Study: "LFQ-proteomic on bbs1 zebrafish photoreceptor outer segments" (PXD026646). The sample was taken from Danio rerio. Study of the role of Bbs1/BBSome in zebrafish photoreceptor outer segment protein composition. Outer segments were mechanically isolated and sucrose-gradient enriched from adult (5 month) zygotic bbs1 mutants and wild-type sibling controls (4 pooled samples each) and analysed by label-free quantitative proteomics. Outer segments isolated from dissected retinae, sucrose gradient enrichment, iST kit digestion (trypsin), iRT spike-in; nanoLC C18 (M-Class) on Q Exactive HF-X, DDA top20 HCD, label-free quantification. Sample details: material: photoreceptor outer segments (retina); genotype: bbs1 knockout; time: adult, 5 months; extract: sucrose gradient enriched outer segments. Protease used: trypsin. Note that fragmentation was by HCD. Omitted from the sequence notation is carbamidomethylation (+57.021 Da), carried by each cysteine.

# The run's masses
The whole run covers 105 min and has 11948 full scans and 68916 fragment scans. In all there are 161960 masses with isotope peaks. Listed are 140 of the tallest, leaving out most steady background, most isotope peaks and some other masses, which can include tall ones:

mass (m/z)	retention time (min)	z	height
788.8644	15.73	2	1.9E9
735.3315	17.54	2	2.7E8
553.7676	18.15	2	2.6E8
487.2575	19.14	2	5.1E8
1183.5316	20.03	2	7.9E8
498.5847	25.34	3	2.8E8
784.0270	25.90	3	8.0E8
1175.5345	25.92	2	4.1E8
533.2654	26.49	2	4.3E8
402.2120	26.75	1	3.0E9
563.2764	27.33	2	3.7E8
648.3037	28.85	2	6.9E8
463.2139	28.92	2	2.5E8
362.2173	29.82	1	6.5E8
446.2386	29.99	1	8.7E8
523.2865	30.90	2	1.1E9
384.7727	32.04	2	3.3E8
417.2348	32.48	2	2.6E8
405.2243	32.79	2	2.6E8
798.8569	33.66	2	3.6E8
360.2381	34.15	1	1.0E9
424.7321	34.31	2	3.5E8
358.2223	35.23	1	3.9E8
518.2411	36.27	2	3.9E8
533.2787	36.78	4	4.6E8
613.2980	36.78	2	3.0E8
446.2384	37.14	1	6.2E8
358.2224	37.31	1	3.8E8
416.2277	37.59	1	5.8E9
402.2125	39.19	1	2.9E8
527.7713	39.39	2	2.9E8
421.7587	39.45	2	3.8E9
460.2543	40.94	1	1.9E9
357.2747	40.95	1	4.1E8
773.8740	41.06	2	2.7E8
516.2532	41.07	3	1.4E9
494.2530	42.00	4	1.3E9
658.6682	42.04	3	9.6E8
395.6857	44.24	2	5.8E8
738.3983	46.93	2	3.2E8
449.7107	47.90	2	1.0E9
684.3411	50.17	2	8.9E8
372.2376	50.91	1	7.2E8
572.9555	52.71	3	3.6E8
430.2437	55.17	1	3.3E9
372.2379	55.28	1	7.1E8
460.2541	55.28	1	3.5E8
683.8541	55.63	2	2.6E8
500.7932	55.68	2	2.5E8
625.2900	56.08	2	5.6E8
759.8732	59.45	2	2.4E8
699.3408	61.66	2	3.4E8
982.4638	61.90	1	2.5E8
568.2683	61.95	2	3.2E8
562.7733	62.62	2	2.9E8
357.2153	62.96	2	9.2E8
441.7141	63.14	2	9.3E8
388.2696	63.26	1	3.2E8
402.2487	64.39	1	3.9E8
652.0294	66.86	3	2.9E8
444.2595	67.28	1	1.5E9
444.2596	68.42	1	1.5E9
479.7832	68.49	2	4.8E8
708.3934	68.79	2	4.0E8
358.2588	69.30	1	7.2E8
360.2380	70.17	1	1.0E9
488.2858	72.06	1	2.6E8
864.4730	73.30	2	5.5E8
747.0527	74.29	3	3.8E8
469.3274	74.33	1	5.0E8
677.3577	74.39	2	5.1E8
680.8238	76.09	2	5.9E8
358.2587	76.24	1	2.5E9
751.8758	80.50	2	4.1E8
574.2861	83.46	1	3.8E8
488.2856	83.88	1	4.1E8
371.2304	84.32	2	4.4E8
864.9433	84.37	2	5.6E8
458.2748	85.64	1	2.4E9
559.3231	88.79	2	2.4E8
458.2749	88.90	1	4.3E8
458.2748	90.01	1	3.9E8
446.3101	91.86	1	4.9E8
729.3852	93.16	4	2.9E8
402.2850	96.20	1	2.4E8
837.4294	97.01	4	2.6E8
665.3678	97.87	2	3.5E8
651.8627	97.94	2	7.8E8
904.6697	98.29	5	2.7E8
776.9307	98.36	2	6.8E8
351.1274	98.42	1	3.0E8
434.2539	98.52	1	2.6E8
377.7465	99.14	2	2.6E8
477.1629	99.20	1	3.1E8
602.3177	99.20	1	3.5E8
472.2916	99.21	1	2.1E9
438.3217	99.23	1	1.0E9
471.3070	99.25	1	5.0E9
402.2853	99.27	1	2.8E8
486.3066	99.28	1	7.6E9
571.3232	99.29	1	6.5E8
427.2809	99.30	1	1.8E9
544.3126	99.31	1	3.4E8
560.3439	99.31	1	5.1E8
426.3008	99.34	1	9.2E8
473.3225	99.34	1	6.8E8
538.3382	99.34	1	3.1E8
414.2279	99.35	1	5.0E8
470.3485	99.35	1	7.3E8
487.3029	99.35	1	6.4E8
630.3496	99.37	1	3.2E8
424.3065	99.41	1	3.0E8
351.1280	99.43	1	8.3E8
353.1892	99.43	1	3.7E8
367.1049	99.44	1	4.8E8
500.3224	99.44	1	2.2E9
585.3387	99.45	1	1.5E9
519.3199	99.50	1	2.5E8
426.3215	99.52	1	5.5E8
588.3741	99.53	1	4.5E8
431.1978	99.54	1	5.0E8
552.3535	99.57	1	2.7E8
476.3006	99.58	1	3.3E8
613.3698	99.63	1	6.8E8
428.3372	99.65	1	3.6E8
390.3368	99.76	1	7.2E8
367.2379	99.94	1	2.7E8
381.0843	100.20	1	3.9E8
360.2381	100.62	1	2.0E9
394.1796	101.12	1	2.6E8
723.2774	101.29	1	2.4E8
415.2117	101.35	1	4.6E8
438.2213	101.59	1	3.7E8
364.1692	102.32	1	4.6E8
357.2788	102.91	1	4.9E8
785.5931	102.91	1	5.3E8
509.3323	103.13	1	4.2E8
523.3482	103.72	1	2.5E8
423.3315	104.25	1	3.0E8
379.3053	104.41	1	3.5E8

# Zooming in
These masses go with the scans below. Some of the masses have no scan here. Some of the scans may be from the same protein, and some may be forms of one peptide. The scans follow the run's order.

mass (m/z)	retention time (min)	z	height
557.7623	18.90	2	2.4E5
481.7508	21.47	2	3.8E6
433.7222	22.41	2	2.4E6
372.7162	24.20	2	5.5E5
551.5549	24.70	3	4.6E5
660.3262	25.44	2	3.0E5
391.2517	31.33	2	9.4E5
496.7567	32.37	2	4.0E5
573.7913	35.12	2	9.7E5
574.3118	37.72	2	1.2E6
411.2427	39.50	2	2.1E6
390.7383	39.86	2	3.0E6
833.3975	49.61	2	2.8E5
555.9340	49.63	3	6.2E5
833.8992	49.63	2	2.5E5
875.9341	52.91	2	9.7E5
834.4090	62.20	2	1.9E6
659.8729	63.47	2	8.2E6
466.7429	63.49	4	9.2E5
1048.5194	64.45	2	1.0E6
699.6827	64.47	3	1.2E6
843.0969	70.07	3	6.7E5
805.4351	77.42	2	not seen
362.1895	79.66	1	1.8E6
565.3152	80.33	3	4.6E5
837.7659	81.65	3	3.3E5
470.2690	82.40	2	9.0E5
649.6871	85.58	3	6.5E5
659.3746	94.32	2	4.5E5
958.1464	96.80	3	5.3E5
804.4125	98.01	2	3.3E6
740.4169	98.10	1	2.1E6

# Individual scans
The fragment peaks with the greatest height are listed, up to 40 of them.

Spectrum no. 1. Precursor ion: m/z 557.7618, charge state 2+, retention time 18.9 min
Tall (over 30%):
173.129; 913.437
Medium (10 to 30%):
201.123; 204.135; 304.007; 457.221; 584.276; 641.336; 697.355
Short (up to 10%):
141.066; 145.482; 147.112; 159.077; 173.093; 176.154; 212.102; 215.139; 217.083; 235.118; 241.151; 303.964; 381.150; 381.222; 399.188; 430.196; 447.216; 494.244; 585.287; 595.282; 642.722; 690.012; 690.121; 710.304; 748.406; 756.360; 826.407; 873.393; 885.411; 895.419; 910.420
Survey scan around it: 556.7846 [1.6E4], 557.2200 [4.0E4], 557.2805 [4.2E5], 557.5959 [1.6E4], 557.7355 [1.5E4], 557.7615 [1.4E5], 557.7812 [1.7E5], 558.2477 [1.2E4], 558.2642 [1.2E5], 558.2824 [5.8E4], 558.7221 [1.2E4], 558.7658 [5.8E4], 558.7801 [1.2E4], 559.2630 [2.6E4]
Assigned peaks: 147.112 (y1); 381.222 (y3); 641.336 (y5); 756.360 (y6); 885.411 (y7); 159.077 (b2); 141.066 (b2-H2O); 212.102 (b3-H2O)
Best hit: GTAEDPYPHK
Assignment confidence: strong
Probable co-eluting peptide: SISEIHQDGK [z=2] - 201.123 (b2); 204.135 (y2); 447.216 (y4); 584.276 (y5); 826.407 (y7); 910.420 (b8); 913.437 (y8)

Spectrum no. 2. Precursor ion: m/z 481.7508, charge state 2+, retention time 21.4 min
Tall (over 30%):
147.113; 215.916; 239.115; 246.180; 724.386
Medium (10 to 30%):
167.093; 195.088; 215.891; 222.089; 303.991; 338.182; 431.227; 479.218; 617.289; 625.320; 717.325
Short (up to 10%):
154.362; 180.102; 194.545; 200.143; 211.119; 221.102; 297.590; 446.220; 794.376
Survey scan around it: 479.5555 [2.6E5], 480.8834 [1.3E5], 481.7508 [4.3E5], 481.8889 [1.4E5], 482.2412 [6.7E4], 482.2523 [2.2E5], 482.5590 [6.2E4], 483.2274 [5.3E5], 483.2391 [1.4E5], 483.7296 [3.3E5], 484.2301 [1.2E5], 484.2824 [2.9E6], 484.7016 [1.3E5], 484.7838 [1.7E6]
Assigned peaks: 147.113 (y1); 246.180 (y2); 625.320 (y5); 724.386 (y6); 431.227 (y7++); 239.115 (b2); 338.182 (b3); 717.325 (b6); 221.102 (b2-H2O); 211.119 (a2)
Best hit: THVSYEVK
Assignment confidence: very strong

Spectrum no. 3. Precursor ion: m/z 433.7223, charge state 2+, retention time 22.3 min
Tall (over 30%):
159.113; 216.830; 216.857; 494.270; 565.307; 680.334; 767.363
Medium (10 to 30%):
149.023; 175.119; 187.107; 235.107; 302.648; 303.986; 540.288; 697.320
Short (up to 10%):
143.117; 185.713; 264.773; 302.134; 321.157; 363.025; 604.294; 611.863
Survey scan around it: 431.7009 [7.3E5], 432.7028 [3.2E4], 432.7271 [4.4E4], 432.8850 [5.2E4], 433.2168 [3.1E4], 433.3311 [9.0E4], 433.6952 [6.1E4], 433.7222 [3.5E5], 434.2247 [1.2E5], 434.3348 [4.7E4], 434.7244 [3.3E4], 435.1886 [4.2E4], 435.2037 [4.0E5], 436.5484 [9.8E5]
Assigned peaks: 175.119 (y1); 494.270 (y4); 565.307 (y5); 680.334 (y6); 767.363 (y7); 187.107 (b2); 302.134 (b3); 321.157 (y2-NH3); 159.113 (a2)
Best hit: VSDAGVYR
Assignment confidence: very strong

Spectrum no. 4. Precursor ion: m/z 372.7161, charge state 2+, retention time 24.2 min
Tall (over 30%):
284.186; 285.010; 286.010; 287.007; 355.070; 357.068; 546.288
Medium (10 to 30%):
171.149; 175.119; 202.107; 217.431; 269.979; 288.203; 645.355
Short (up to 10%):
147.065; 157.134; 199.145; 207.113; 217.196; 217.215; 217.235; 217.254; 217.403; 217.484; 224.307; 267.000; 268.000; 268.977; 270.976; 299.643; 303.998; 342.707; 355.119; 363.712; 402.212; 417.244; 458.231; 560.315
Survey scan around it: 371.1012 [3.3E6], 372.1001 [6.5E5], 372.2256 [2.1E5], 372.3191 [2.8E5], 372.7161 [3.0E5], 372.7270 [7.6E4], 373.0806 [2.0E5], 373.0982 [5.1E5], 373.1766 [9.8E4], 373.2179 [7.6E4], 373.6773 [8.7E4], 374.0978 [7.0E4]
Assigned peaks: 417.244 (y4); 546.288 (y5); 645.355 (y6); 199.145 (b2); 171.149 (a2); 363.712 (prec-H2O++)
Best hit: VVEAQAK
Assignment confidence: weak

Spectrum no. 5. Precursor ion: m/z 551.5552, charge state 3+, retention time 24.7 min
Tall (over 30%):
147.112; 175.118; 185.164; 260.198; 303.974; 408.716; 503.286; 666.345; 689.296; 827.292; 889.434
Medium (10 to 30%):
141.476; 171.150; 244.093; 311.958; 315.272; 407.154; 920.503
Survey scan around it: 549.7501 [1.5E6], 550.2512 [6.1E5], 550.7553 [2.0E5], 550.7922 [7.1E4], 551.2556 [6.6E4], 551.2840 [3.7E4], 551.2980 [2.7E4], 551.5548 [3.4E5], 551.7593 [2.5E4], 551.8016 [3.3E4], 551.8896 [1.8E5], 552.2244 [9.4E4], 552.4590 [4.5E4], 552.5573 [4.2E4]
Assigned peaks: 147.112 (y1); 260.198 (y2); 503.286 (y4); 666.345 (y5); 827.292 (b7)
Best hit: NSHEEDDCYNEIK
Assignment confidence: strong

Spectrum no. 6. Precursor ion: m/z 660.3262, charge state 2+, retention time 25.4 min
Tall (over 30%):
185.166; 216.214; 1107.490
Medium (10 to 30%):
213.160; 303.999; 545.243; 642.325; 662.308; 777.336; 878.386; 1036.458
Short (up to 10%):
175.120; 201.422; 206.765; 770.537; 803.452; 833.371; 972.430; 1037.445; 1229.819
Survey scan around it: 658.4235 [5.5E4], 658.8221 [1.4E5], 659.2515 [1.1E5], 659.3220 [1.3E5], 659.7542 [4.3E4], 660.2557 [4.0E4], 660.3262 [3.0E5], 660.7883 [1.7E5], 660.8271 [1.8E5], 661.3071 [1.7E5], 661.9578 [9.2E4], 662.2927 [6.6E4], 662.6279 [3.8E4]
Assigned peaks: 175.120 (y1); 662.308 (y6); 777.336 (y7); 878.386 (y8); 1036.458 (y10); 1107.490 (y11); 213.160 (b2); 545.243 (y11-H2O++); 185.166 (a2)
Best hit: VIAGTTDAEEASR
Assignment confidence: very strong

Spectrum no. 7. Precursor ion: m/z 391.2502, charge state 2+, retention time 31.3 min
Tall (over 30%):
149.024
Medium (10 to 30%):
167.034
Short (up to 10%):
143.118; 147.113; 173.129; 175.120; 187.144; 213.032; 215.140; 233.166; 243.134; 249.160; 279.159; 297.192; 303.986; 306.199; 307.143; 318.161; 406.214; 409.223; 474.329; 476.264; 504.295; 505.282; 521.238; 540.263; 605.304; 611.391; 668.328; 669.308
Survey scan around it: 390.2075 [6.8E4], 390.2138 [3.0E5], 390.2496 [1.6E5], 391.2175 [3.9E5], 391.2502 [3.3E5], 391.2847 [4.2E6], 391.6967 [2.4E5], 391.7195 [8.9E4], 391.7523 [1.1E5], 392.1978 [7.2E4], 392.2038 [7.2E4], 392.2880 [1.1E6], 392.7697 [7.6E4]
Assigned peaks: 147.113 (y1); 474.329 (y4); 611.391 (y5); 306.199 (y5++); 409.223 (b4); 297.192 (y5-H2O++); 504.295 (b5-H2O); 143.118 (a2)
Best hit: GIHTILK
Assignment confidence: strong

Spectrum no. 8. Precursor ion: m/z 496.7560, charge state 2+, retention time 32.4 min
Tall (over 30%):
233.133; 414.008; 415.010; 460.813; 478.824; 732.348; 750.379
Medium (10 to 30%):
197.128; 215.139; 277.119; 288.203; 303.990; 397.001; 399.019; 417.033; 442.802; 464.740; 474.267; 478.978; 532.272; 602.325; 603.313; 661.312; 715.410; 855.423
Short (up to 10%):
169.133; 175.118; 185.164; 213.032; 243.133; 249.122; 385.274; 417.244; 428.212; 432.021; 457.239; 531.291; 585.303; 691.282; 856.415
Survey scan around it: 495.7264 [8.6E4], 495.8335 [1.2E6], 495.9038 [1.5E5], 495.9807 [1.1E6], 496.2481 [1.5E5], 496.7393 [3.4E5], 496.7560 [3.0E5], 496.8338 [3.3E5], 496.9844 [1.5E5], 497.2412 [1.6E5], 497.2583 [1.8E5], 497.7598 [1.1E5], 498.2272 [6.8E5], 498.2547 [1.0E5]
Assigned peaks: 474.267 (y4); 603.313 (y5); 750.379 (y6); 243.133 (b2); 457.239 (y4-NH3); 585.303 (y5-H2O); 215.139 (a2)
Best hit: ELFEQQAK
Assignment confidence: strong

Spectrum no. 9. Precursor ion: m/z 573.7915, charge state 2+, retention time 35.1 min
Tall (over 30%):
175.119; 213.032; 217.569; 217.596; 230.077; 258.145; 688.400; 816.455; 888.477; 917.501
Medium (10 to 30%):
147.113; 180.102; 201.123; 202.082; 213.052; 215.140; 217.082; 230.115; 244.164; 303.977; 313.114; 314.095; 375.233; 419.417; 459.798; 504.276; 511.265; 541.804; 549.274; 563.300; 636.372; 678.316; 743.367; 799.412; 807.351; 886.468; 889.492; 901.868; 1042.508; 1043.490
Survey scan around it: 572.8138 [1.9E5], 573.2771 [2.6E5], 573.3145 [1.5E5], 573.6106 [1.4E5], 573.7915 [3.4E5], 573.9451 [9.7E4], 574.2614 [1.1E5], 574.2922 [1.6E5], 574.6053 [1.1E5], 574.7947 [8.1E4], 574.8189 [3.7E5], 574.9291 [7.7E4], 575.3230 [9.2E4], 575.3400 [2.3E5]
Assigned peaks: 175.119 (y1); 375.233 (y3); 504.276 (y4); 688.400 (y6); 816.455 (y7); 917.501 (y8); 230.077 (b2); 213.052 (b2-NH3); 313.114 (b3-H2O); 314.095 (b3-NH3); 202.082 (a2)
Best hit: NDTQIAESIR
Assignment confidence: very strong

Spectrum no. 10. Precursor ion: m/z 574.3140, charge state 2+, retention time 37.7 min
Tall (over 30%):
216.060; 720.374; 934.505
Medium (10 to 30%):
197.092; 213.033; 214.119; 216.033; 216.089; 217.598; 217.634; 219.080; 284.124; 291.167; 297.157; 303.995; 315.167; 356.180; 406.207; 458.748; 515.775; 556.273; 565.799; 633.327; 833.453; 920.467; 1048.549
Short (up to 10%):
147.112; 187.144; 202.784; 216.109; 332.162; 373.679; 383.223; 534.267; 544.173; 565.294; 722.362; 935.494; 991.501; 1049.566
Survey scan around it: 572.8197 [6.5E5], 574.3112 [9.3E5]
Assigned peaks: 147.112 (y1); 406.207 (y3); 534.267 (y4); 633.327 (y5); 720.374 (y6); 833.453 (y7); 934.505 (y8); 1048.549 (y9); 214.119 (b2); 315.167 (b3); 458.748 (y8-H2O++); 515.775 (y9-H2O++); 197.092 (b2-NH3); 297.157 (b3-H2O); 565.294 (prec-H2O++); 565.799 (prec-NH3++)
Best hit: VNTLSVQMQK
Assignment confidence: strong

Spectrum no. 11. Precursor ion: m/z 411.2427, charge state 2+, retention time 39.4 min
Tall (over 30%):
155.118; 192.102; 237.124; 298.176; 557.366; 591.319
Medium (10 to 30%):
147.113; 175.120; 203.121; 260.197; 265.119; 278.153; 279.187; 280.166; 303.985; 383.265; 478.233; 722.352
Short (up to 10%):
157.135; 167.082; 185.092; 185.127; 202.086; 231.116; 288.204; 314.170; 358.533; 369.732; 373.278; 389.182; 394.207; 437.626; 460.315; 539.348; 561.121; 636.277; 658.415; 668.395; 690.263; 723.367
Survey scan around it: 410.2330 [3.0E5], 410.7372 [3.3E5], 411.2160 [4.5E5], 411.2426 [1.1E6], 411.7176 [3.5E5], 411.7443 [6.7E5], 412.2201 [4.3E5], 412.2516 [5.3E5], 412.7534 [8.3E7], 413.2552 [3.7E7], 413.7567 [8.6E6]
Assigned peaks: 147.113 (y1); 260.197 (y2); 373.278 (y3); 460.315 (y4); 557.366 (y5); 279.187 (y5++); 658.415 (y6); 265.119 (b2); 237.124 (a2); 280.166 (int PSL-H2O); 298.176 (int PSL)
Best hit: YTPSLIK
Assignment confidence: very strong

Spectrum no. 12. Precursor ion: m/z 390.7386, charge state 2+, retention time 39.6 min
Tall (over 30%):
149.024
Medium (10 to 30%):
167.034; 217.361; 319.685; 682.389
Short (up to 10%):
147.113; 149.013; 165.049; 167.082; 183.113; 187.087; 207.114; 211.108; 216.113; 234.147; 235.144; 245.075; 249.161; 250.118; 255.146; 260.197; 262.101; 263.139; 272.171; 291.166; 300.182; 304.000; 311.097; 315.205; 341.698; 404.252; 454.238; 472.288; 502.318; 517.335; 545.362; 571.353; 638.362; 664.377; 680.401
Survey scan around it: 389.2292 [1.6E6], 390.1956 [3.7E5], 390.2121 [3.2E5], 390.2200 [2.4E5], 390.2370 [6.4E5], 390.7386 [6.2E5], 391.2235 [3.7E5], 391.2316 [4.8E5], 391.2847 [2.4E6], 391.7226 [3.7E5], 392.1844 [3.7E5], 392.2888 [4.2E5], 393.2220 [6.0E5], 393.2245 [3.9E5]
Assigned peaks: 147.113 (y1); 234.147 (y2); 291.166 (y3); 404.252 (y4); 517.335 (y5); 680.401 (y6); 263.139 (b2); 235.144 (a2)
Best hit: VYLIGSK selected as M+1
Assignment confidence: very strong

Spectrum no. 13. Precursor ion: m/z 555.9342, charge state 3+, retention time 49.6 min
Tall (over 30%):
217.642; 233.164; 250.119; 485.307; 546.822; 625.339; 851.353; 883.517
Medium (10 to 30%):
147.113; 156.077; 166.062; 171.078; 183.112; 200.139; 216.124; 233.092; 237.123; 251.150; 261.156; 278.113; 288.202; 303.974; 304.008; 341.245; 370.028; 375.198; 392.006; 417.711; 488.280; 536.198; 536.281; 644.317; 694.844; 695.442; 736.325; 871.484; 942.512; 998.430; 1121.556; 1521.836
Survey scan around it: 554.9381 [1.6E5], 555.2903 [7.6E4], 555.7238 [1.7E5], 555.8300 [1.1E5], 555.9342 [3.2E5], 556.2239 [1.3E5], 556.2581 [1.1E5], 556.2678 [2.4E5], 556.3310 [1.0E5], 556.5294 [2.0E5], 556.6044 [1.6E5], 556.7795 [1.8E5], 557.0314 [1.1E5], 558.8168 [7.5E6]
Assigned peaks: 147.113 (y1); 261.156 (y2); 375.198 (y3); 488.280 (y4); 625.339 (y5); 871.484 (y7); 942.512 (y8); 536.281 (y9++); 644.317 (y11++); 694.844 (y12++); 278.113 (b2); 250.119 (a2)
Best hit: NYTSEEAFVHINNK
Assignment confidence: very strong

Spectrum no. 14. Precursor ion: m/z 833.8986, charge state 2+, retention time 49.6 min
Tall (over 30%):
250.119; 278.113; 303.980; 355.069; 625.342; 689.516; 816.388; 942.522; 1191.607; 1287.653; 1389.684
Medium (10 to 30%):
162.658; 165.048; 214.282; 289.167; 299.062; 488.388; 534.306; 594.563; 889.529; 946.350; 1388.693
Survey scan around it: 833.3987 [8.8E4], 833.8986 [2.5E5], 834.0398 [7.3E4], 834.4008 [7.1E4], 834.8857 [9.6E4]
Assigned peaks: 625.342 (y5); 942.522 (y8); 1287.653 (y11); 1388.693 (y12); 278.113 (b2); 250.119 (a2)
Best hit: NYTSEEAFVHINNK selected as M+1
Assignment confidence: strong

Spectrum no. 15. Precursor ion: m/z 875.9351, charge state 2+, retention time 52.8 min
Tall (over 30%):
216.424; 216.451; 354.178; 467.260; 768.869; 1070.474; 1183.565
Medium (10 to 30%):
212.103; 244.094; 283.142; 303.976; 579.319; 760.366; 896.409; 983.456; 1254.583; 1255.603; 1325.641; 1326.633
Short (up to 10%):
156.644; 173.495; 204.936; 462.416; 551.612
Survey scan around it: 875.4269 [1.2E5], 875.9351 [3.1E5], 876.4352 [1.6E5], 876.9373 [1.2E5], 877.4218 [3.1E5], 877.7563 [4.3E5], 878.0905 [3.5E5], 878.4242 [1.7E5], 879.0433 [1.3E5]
Assigned peaks: 579.319 (y4); 896.409 (y7); 983.456 (y8); 1070.474 (y9); 1183.565 (y10); 1254.583 (y11); 1325.641 (y12); 768.869 (y14++); 760.366 (y14-NH3++); 212.103 (int PN); 283.142 (int PNA); 354.178 (int PNAA); 467.260 (int PNAAI); 1326.633 (y12 isotope)
Best hit: LTPNAAISSDSDIQYR
Assignment confidence: very strong

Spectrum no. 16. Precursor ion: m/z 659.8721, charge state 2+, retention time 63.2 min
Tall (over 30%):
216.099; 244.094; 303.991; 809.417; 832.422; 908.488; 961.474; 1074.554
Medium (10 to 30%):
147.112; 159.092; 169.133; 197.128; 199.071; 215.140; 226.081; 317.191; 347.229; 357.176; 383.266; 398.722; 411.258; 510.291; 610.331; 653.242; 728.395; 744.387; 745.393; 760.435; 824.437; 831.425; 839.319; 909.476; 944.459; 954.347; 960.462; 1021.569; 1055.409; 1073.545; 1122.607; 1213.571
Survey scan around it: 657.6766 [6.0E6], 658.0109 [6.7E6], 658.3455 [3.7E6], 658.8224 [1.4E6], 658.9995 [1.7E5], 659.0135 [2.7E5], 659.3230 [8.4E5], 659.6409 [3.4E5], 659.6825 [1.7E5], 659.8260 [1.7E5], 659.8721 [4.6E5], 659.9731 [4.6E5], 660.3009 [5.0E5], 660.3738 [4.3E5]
Assigned peaks: 147.112 (y1); 610.331 (y5); 809.417 (y8); 908.488 (y9); 1021.569 (y10); 1122.607 (y11); 197.128 (b2); 411.258 (b4); 169.133 (a2); 383.266 (a4)
Best hit: VPTLVGAAVNYSK
Assignment confidence: very strong

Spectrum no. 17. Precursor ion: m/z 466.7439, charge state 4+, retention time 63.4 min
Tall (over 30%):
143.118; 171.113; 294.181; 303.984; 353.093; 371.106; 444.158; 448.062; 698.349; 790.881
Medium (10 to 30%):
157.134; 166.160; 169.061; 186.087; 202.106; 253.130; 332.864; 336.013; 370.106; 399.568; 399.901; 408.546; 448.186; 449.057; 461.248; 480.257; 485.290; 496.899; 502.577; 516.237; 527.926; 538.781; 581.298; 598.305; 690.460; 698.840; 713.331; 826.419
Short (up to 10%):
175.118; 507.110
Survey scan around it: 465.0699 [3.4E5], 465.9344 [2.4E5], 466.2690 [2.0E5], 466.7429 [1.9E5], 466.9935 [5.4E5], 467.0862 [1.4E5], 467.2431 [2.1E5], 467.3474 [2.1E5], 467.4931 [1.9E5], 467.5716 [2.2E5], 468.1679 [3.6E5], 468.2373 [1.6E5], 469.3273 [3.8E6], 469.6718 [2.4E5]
Assigned peaks: 175.118 (y1); 461.248 (y4); 598.305 (y5); 713.331 (y6); 826.419 (y7); 538.781 (y9++); 408.546 (y10+++); 698.349 (y12++); 790.881 (y14++); 171.113 (b2); 143.118 (a2)
Best hit: VALGQGDFHLLDHTGQR
Assignment confidence: very strong

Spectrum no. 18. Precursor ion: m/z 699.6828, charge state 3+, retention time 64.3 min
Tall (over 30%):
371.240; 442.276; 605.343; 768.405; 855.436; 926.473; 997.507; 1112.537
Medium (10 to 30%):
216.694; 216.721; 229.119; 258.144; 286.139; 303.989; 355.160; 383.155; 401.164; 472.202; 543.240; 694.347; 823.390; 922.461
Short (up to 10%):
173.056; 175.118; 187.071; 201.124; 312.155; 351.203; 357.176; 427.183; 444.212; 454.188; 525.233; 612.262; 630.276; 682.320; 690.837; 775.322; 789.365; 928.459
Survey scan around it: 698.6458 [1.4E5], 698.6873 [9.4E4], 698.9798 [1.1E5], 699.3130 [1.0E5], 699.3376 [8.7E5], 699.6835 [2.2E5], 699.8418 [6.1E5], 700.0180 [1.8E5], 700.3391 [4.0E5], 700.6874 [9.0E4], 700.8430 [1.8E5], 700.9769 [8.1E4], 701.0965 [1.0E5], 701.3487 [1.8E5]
Assigned peaks: 351.203 (y3); 694.347 (y6); 823.390 (y7); 922.461 (y8); 357.176 (b4); 525.233 (b6-NH3)
Best hit: AGVEQGPTTGYLVESQQFGK selected as M+1
Assignment confidence: strong

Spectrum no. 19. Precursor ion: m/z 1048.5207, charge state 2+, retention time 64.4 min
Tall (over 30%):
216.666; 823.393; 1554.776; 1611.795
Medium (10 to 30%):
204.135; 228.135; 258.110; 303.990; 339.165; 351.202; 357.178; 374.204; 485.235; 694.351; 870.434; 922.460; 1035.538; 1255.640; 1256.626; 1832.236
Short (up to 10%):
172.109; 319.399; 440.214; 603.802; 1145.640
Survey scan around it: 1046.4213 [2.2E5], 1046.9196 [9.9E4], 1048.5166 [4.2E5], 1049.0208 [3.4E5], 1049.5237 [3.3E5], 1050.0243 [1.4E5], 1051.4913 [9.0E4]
Assigned peaks: 204.135 (y2); 351.202 (y3); 694.351 (y6); 823.393 (y7); 922.460 (y8); 1035.538 (y9); 1255.640 (y11); 1554.776 (y14); 1611.795 (y15); 870.434 (y16++); 228.135 (b3); 357.178 (b4); 485.235 (b5); 339.165 (b4-H2O); 1256.626 (b13-NH3); 258.110 (int EQ)
Best hit: AGVEQGPTTGYLVESQQFGK
Assignment confidence: very strong

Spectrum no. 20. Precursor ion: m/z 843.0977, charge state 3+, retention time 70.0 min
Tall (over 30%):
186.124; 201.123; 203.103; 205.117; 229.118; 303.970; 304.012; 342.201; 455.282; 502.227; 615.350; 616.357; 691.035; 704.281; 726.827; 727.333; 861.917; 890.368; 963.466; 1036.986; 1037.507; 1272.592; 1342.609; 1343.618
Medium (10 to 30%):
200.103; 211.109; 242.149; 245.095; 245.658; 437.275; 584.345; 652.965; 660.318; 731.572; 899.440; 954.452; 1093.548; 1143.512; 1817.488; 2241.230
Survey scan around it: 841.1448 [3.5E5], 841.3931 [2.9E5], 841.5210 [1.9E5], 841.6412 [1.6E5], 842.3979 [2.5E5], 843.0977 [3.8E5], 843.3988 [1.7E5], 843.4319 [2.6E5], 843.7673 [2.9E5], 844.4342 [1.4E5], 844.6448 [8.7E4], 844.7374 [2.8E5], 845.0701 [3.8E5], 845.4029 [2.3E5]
Assigned peaks: 205.117 (y2); 660.318 (y7); 899.440 (y10); 963.466 (y19++); 1036.986 (y20++); 1093.548 (y21++); 229.118 (b2); 342.201 (b3); 455.282 (b4); 954.452 (y19-H2O++); 211.109 (b2-H2O); 437.275 (b4-H2O); 584.345 (b5-H2O); 201.123 (a2)
Best hit: EVLLFPAM(+15.99)KPEDNKPAAPAEGTSV
Assignment confidence: strong

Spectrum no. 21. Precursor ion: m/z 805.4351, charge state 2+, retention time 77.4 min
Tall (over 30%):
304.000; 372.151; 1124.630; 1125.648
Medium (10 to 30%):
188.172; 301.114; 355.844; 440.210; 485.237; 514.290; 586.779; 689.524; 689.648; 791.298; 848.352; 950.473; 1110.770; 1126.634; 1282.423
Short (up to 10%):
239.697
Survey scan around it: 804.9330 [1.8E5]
Assigned peaks: 514.290 (y10++); 1124.630 (y11); 301.114 (b3); 372.151 (b4); 485.237 (b5)
Best hit: GDQAIPGAPEVINSLK selected as M+1
Assignment confidence: strong

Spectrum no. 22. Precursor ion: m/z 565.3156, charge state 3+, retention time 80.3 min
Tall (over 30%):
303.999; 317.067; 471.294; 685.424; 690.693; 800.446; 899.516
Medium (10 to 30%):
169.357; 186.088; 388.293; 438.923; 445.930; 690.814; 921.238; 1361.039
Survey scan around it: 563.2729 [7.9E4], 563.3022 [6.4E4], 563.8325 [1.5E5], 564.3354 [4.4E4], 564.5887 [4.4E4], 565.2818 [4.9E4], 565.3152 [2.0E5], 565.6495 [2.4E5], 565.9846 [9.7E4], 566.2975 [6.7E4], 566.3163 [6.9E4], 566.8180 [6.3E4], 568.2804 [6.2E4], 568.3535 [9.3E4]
Assigned peaks: 471.294 (y5); 685.424 (y7); 800.446 (y8); 899.516 (y9)
Best hit: M(+15.99)GLVHQLVDTLGPGLK
Assignment confidence: strong

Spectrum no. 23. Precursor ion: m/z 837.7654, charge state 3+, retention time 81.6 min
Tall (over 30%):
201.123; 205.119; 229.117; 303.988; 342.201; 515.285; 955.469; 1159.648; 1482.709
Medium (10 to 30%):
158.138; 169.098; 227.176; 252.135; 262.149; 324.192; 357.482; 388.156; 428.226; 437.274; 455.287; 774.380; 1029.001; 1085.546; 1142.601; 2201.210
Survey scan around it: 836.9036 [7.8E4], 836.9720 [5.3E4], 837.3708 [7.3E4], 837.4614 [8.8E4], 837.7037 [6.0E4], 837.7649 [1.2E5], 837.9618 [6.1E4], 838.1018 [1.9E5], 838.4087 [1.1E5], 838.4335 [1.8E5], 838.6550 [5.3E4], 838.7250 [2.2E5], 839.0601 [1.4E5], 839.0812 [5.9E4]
Against scan 20, this peptide measures about 16.00 Da lighter. Recurring here: that scan's b2, b3, b4 and y2. Shifted by that mass, divided by the ion's charge: scan 20's y19++ to 955.469, y20++ to 1029.001, y21++ to 1085.546.
Assigned peaks: 205.119 (y2); 1482.709 (y15); 955.469 (y19++); 1029.001 (y20++); 1085.546 (y21++); 229.117 (b2); 342.201 (b3); 455.287 (b4); 515.285 (b9++); 324.192 (b3-H2O); 437.274 (b4-H2O); 201.123 (a2); 169.098 (int PA); 227.176 (int LL)
Best hit: EVLLFPAMKPEDNKPAAPAEGTSV
Assignment confidence: strong

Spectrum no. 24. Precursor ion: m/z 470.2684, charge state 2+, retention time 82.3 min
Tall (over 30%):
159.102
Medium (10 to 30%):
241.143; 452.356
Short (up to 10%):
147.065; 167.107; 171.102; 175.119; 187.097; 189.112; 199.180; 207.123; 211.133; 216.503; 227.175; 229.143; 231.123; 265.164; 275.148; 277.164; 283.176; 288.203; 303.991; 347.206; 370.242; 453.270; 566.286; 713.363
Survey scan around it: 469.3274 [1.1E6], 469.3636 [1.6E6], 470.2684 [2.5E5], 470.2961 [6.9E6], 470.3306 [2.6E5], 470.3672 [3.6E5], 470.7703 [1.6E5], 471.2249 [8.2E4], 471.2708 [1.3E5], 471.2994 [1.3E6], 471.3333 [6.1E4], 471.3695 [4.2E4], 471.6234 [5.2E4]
Assigned peaks: 175.119 (y1); 288.203 (y2); 566.286 (y4); 713.363 (y5); 227.175 (b2); 199.180 (a2)
Best hit: LLFYDLR
Assignment confidence: strong

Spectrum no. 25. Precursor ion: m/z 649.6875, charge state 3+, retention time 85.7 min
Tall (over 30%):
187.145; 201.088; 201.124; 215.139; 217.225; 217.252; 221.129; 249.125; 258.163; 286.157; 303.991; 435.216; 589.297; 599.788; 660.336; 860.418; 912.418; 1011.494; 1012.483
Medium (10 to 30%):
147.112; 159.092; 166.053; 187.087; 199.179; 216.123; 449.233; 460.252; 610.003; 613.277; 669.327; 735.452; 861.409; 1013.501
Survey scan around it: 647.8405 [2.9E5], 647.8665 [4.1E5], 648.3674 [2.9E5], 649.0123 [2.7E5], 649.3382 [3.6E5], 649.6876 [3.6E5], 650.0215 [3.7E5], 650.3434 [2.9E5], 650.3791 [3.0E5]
Assigned peaks: 147.112 (y1); 460.252 (y4); 589.297 (y5); 660.336 (y6); 860.418 (y8); 215.139 (b2); 187.145 (a2)
Best hit: TLLTLTGVSTVAEAEANQK selected as M+1
Assignment confidence: strong

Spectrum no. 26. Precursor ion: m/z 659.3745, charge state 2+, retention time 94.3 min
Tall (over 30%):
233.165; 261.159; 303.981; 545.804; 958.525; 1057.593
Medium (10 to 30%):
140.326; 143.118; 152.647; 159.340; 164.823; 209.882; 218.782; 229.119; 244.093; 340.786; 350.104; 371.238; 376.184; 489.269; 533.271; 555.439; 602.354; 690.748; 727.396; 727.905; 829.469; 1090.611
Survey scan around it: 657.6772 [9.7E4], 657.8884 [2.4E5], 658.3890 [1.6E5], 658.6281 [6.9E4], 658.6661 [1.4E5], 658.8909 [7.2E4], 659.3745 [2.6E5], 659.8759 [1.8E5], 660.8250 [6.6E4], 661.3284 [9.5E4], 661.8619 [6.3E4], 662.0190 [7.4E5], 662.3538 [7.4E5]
Assigned peaks: 376.184 (y3); 602.354 (y5); 958.525 (y8); 1057.593 (y9); 261.159 (b2); 489.269 (b4); 233.165 (a2); 229.119 (int VE); 244.093 (int EN)
Best hit: FLVENILLNDK
Assignment confidence: very strong

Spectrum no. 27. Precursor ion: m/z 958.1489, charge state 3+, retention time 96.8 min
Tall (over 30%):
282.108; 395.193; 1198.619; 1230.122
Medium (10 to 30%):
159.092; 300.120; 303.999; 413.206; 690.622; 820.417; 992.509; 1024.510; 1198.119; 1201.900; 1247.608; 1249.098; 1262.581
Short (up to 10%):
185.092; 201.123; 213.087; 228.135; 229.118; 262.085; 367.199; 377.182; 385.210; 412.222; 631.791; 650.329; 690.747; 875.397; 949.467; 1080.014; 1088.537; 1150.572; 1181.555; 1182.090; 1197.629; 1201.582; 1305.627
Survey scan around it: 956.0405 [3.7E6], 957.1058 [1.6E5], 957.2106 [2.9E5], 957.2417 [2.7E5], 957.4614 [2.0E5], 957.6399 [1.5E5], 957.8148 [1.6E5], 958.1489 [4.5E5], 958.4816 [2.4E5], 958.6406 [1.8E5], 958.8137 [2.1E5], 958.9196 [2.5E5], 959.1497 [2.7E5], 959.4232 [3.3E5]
Assigned peaks: 650.329 (y6); 1262.581 (y11); 631.791 (y11++); 1024.510 (y18++); 1088.537 (y19++); 1230.122 (y22++); 213.087 (b2); 300.120 (b3); 413.206 (b4); 992.509 (y18-CH4SO++); 1198.119 (y22-CH4SO++); 282.108 (b3-H2O); 395.193 (b4-H2O); 185.092 (a2); 385.210 (a4); 201.123 (int SL); 228.135 (int VQ); 412.222 (int PSVQ); 1198.619 (y22-CH4SO++ isotope)
Best hit: DPSLPSVQPLFITVDPERDDVSAM(+15.99)AR selected as M+1
Assignment confidence: strong

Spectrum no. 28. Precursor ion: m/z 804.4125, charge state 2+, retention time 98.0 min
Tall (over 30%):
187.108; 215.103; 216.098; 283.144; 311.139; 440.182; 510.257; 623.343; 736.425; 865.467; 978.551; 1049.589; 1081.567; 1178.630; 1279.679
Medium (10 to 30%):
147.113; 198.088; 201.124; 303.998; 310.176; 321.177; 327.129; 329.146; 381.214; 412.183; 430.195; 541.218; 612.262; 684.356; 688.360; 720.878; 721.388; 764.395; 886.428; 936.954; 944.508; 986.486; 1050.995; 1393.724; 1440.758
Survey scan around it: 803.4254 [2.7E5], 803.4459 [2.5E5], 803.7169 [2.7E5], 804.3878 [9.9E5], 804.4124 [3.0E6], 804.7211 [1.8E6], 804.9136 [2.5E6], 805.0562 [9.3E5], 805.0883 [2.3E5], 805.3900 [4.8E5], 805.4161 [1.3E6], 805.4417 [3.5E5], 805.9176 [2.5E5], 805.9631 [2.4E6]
Assigned peaks: 147.113 (y1); 310.176 (y2); 381.214 (y3); 510.257 (y4); 623.343 (y5); 736.425 (y6); 865.467 (y7); 978.551 (y8); 1049.589 (y9); 1178.630 (y10); 1279.679 (y11); 1393.724 (y12); 215.103 (b2); 329.146 (b3); 430.195 (b4); 688.360 (y12-H2O++); 311.139 (b3-H2O); 412.183 (b4-H2O); 612.262 (b6-H2O); 187.108 (a2); 198.088 (int NT-H2O); 216.098 (int NT)
Best hit: DVNTEALEILEAYK
Assignment confidence: very strong
Probable co-eluting peptide: YFEVTDESPYVHFLSLYSSK [z=3] - 321.177 (y3); 440.182 (b3); 684.356 (y6); 944.508 (y8); 1081.567 (y9); 1440.758 (y12)

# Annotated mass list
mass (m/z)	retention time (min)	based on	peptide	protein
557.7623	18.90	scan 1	GTAEDPYPHK	kars1
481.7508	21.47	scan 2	THVSYEVK	hadhab
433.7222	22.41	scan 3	VSDAGVYR	Uncharacterized protein LOC792578 (A4JYS5)
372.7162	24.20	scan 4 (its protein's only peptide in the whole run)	VVEAQAK (uncertain)	syne2b, if the peptide is right (rests on one peptide)
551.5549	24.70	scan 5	NSHEEDDCYNEIK	Uncharacterized protein LOC792578 (A4JYS5)
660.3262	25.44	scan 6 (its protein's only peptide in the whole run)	VIAGTTDAEEASR	map7d2a (rests on one peptide)
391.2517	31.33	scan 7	GIHTILK	hadhab
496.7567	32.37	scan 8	ELFEQQAK	kars1
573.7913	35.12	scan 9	NDTQIAESIR	sco2
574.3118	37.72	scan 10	VNTLSVQMQK	hadhab
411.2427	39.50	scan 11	YTPSLIK	Uncharacterized protein LOC792578 (A4JYS5)
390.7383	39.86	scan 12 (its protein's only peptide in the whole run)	VYLIGSK selected as M+1	pgp (rests on one peptide)
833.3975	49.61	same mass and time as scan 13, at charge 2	NYTSEEAFVHINNK	kars1
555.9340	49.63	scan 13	NYTSEEAFVHINNK	kars1
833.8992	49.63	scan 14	NYTSEEAFVHINNK selected as M+1	kars1
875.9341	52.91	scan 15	LTPNAAISSDSDIQYR	hadhab
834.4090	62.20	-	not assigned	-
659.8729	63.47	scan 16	VPTLVGAAVNYSK	atp5l
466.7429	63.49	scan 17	VALGQGDFHLLDHTGQR	sco2
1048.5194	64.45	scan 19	AGVEQGPTTGYLVESQQFGK	hadhab
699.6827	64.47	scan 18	AGVEQGPTTGYLVESQQFGK selected as M+1	hadhab
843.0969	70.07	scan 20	EVLLFPAM(+15.99)KPEDNKPAAPAEGTSV	kars1
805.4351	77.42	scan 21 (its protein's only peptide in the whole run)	GDQAIPGAPEVINSLK selected as M+1	pgp (rests on one peptide)
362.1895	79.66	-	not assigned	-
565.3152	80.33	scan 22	M(+15.99)GLVHQLVDTLGPGLK	hadhab
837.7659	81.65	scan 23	EVLLFPAMKPEDNKPAAPAEGTSV	kars1
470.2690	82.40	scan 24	LLFYDLR	kars1
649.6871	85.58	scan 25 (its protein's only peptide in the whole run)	TLLTLTGVSTVAEAEANQK selected as M+1	pgp (rests on one peptide)
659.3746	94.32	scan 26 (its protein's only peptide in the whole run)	FLVENILLNDK	rab32a (rests on one peptide)
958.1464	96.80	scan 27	DPSLPSVQPLFITVDPERDDVSAM(+15.99)AR selected as M+1	sco2
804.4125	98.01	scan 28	DVNTEALEILEAYK	hadhab
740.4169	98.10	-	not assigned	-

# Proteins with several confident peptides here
- Scans 1, 8, 13, 14, 20, 23 and 24: 5 peptides of Lysine--tRNA ligase isoform X1 (kars1, A0AC58FXH6). These scans cover residues 102-111, 155-161, 175-188, 523-530 and 579-602 of its 602 residues.
- Scans 2, 7, 10, 15, 18, 19, 22 and 28: 7 peptides of Trifunctional enzyme subunit alpha, mitochondrial (hadhab, A3KMH5). These scans cover residues 39-46, 61-70, 215-230, 310-329, 384-390 and 647-676 of its 763 residues.
- Scans 3, 5 and 11: 3 peptides of Uncharacterized protein LOC792578 (zgc:165604, A4JYS5). These scans cover residues 110-117 and 275-294 of its 298 residues.
- Scans 9, 17 and 27: 3 peptides of Protein SCO2 homolog, mitochondrial (sco2, Q5RH02). These scans cover residues 109-125, 166-191 and 258-267 of its 279 residues.
- Scans 12, 21 and 25: 3 peptides of Glycerol-3-phosphate phosphatase (pgp, F1QGU0). These scans cover residues 35-50, 107-113 and 261-279 of its 306 residues.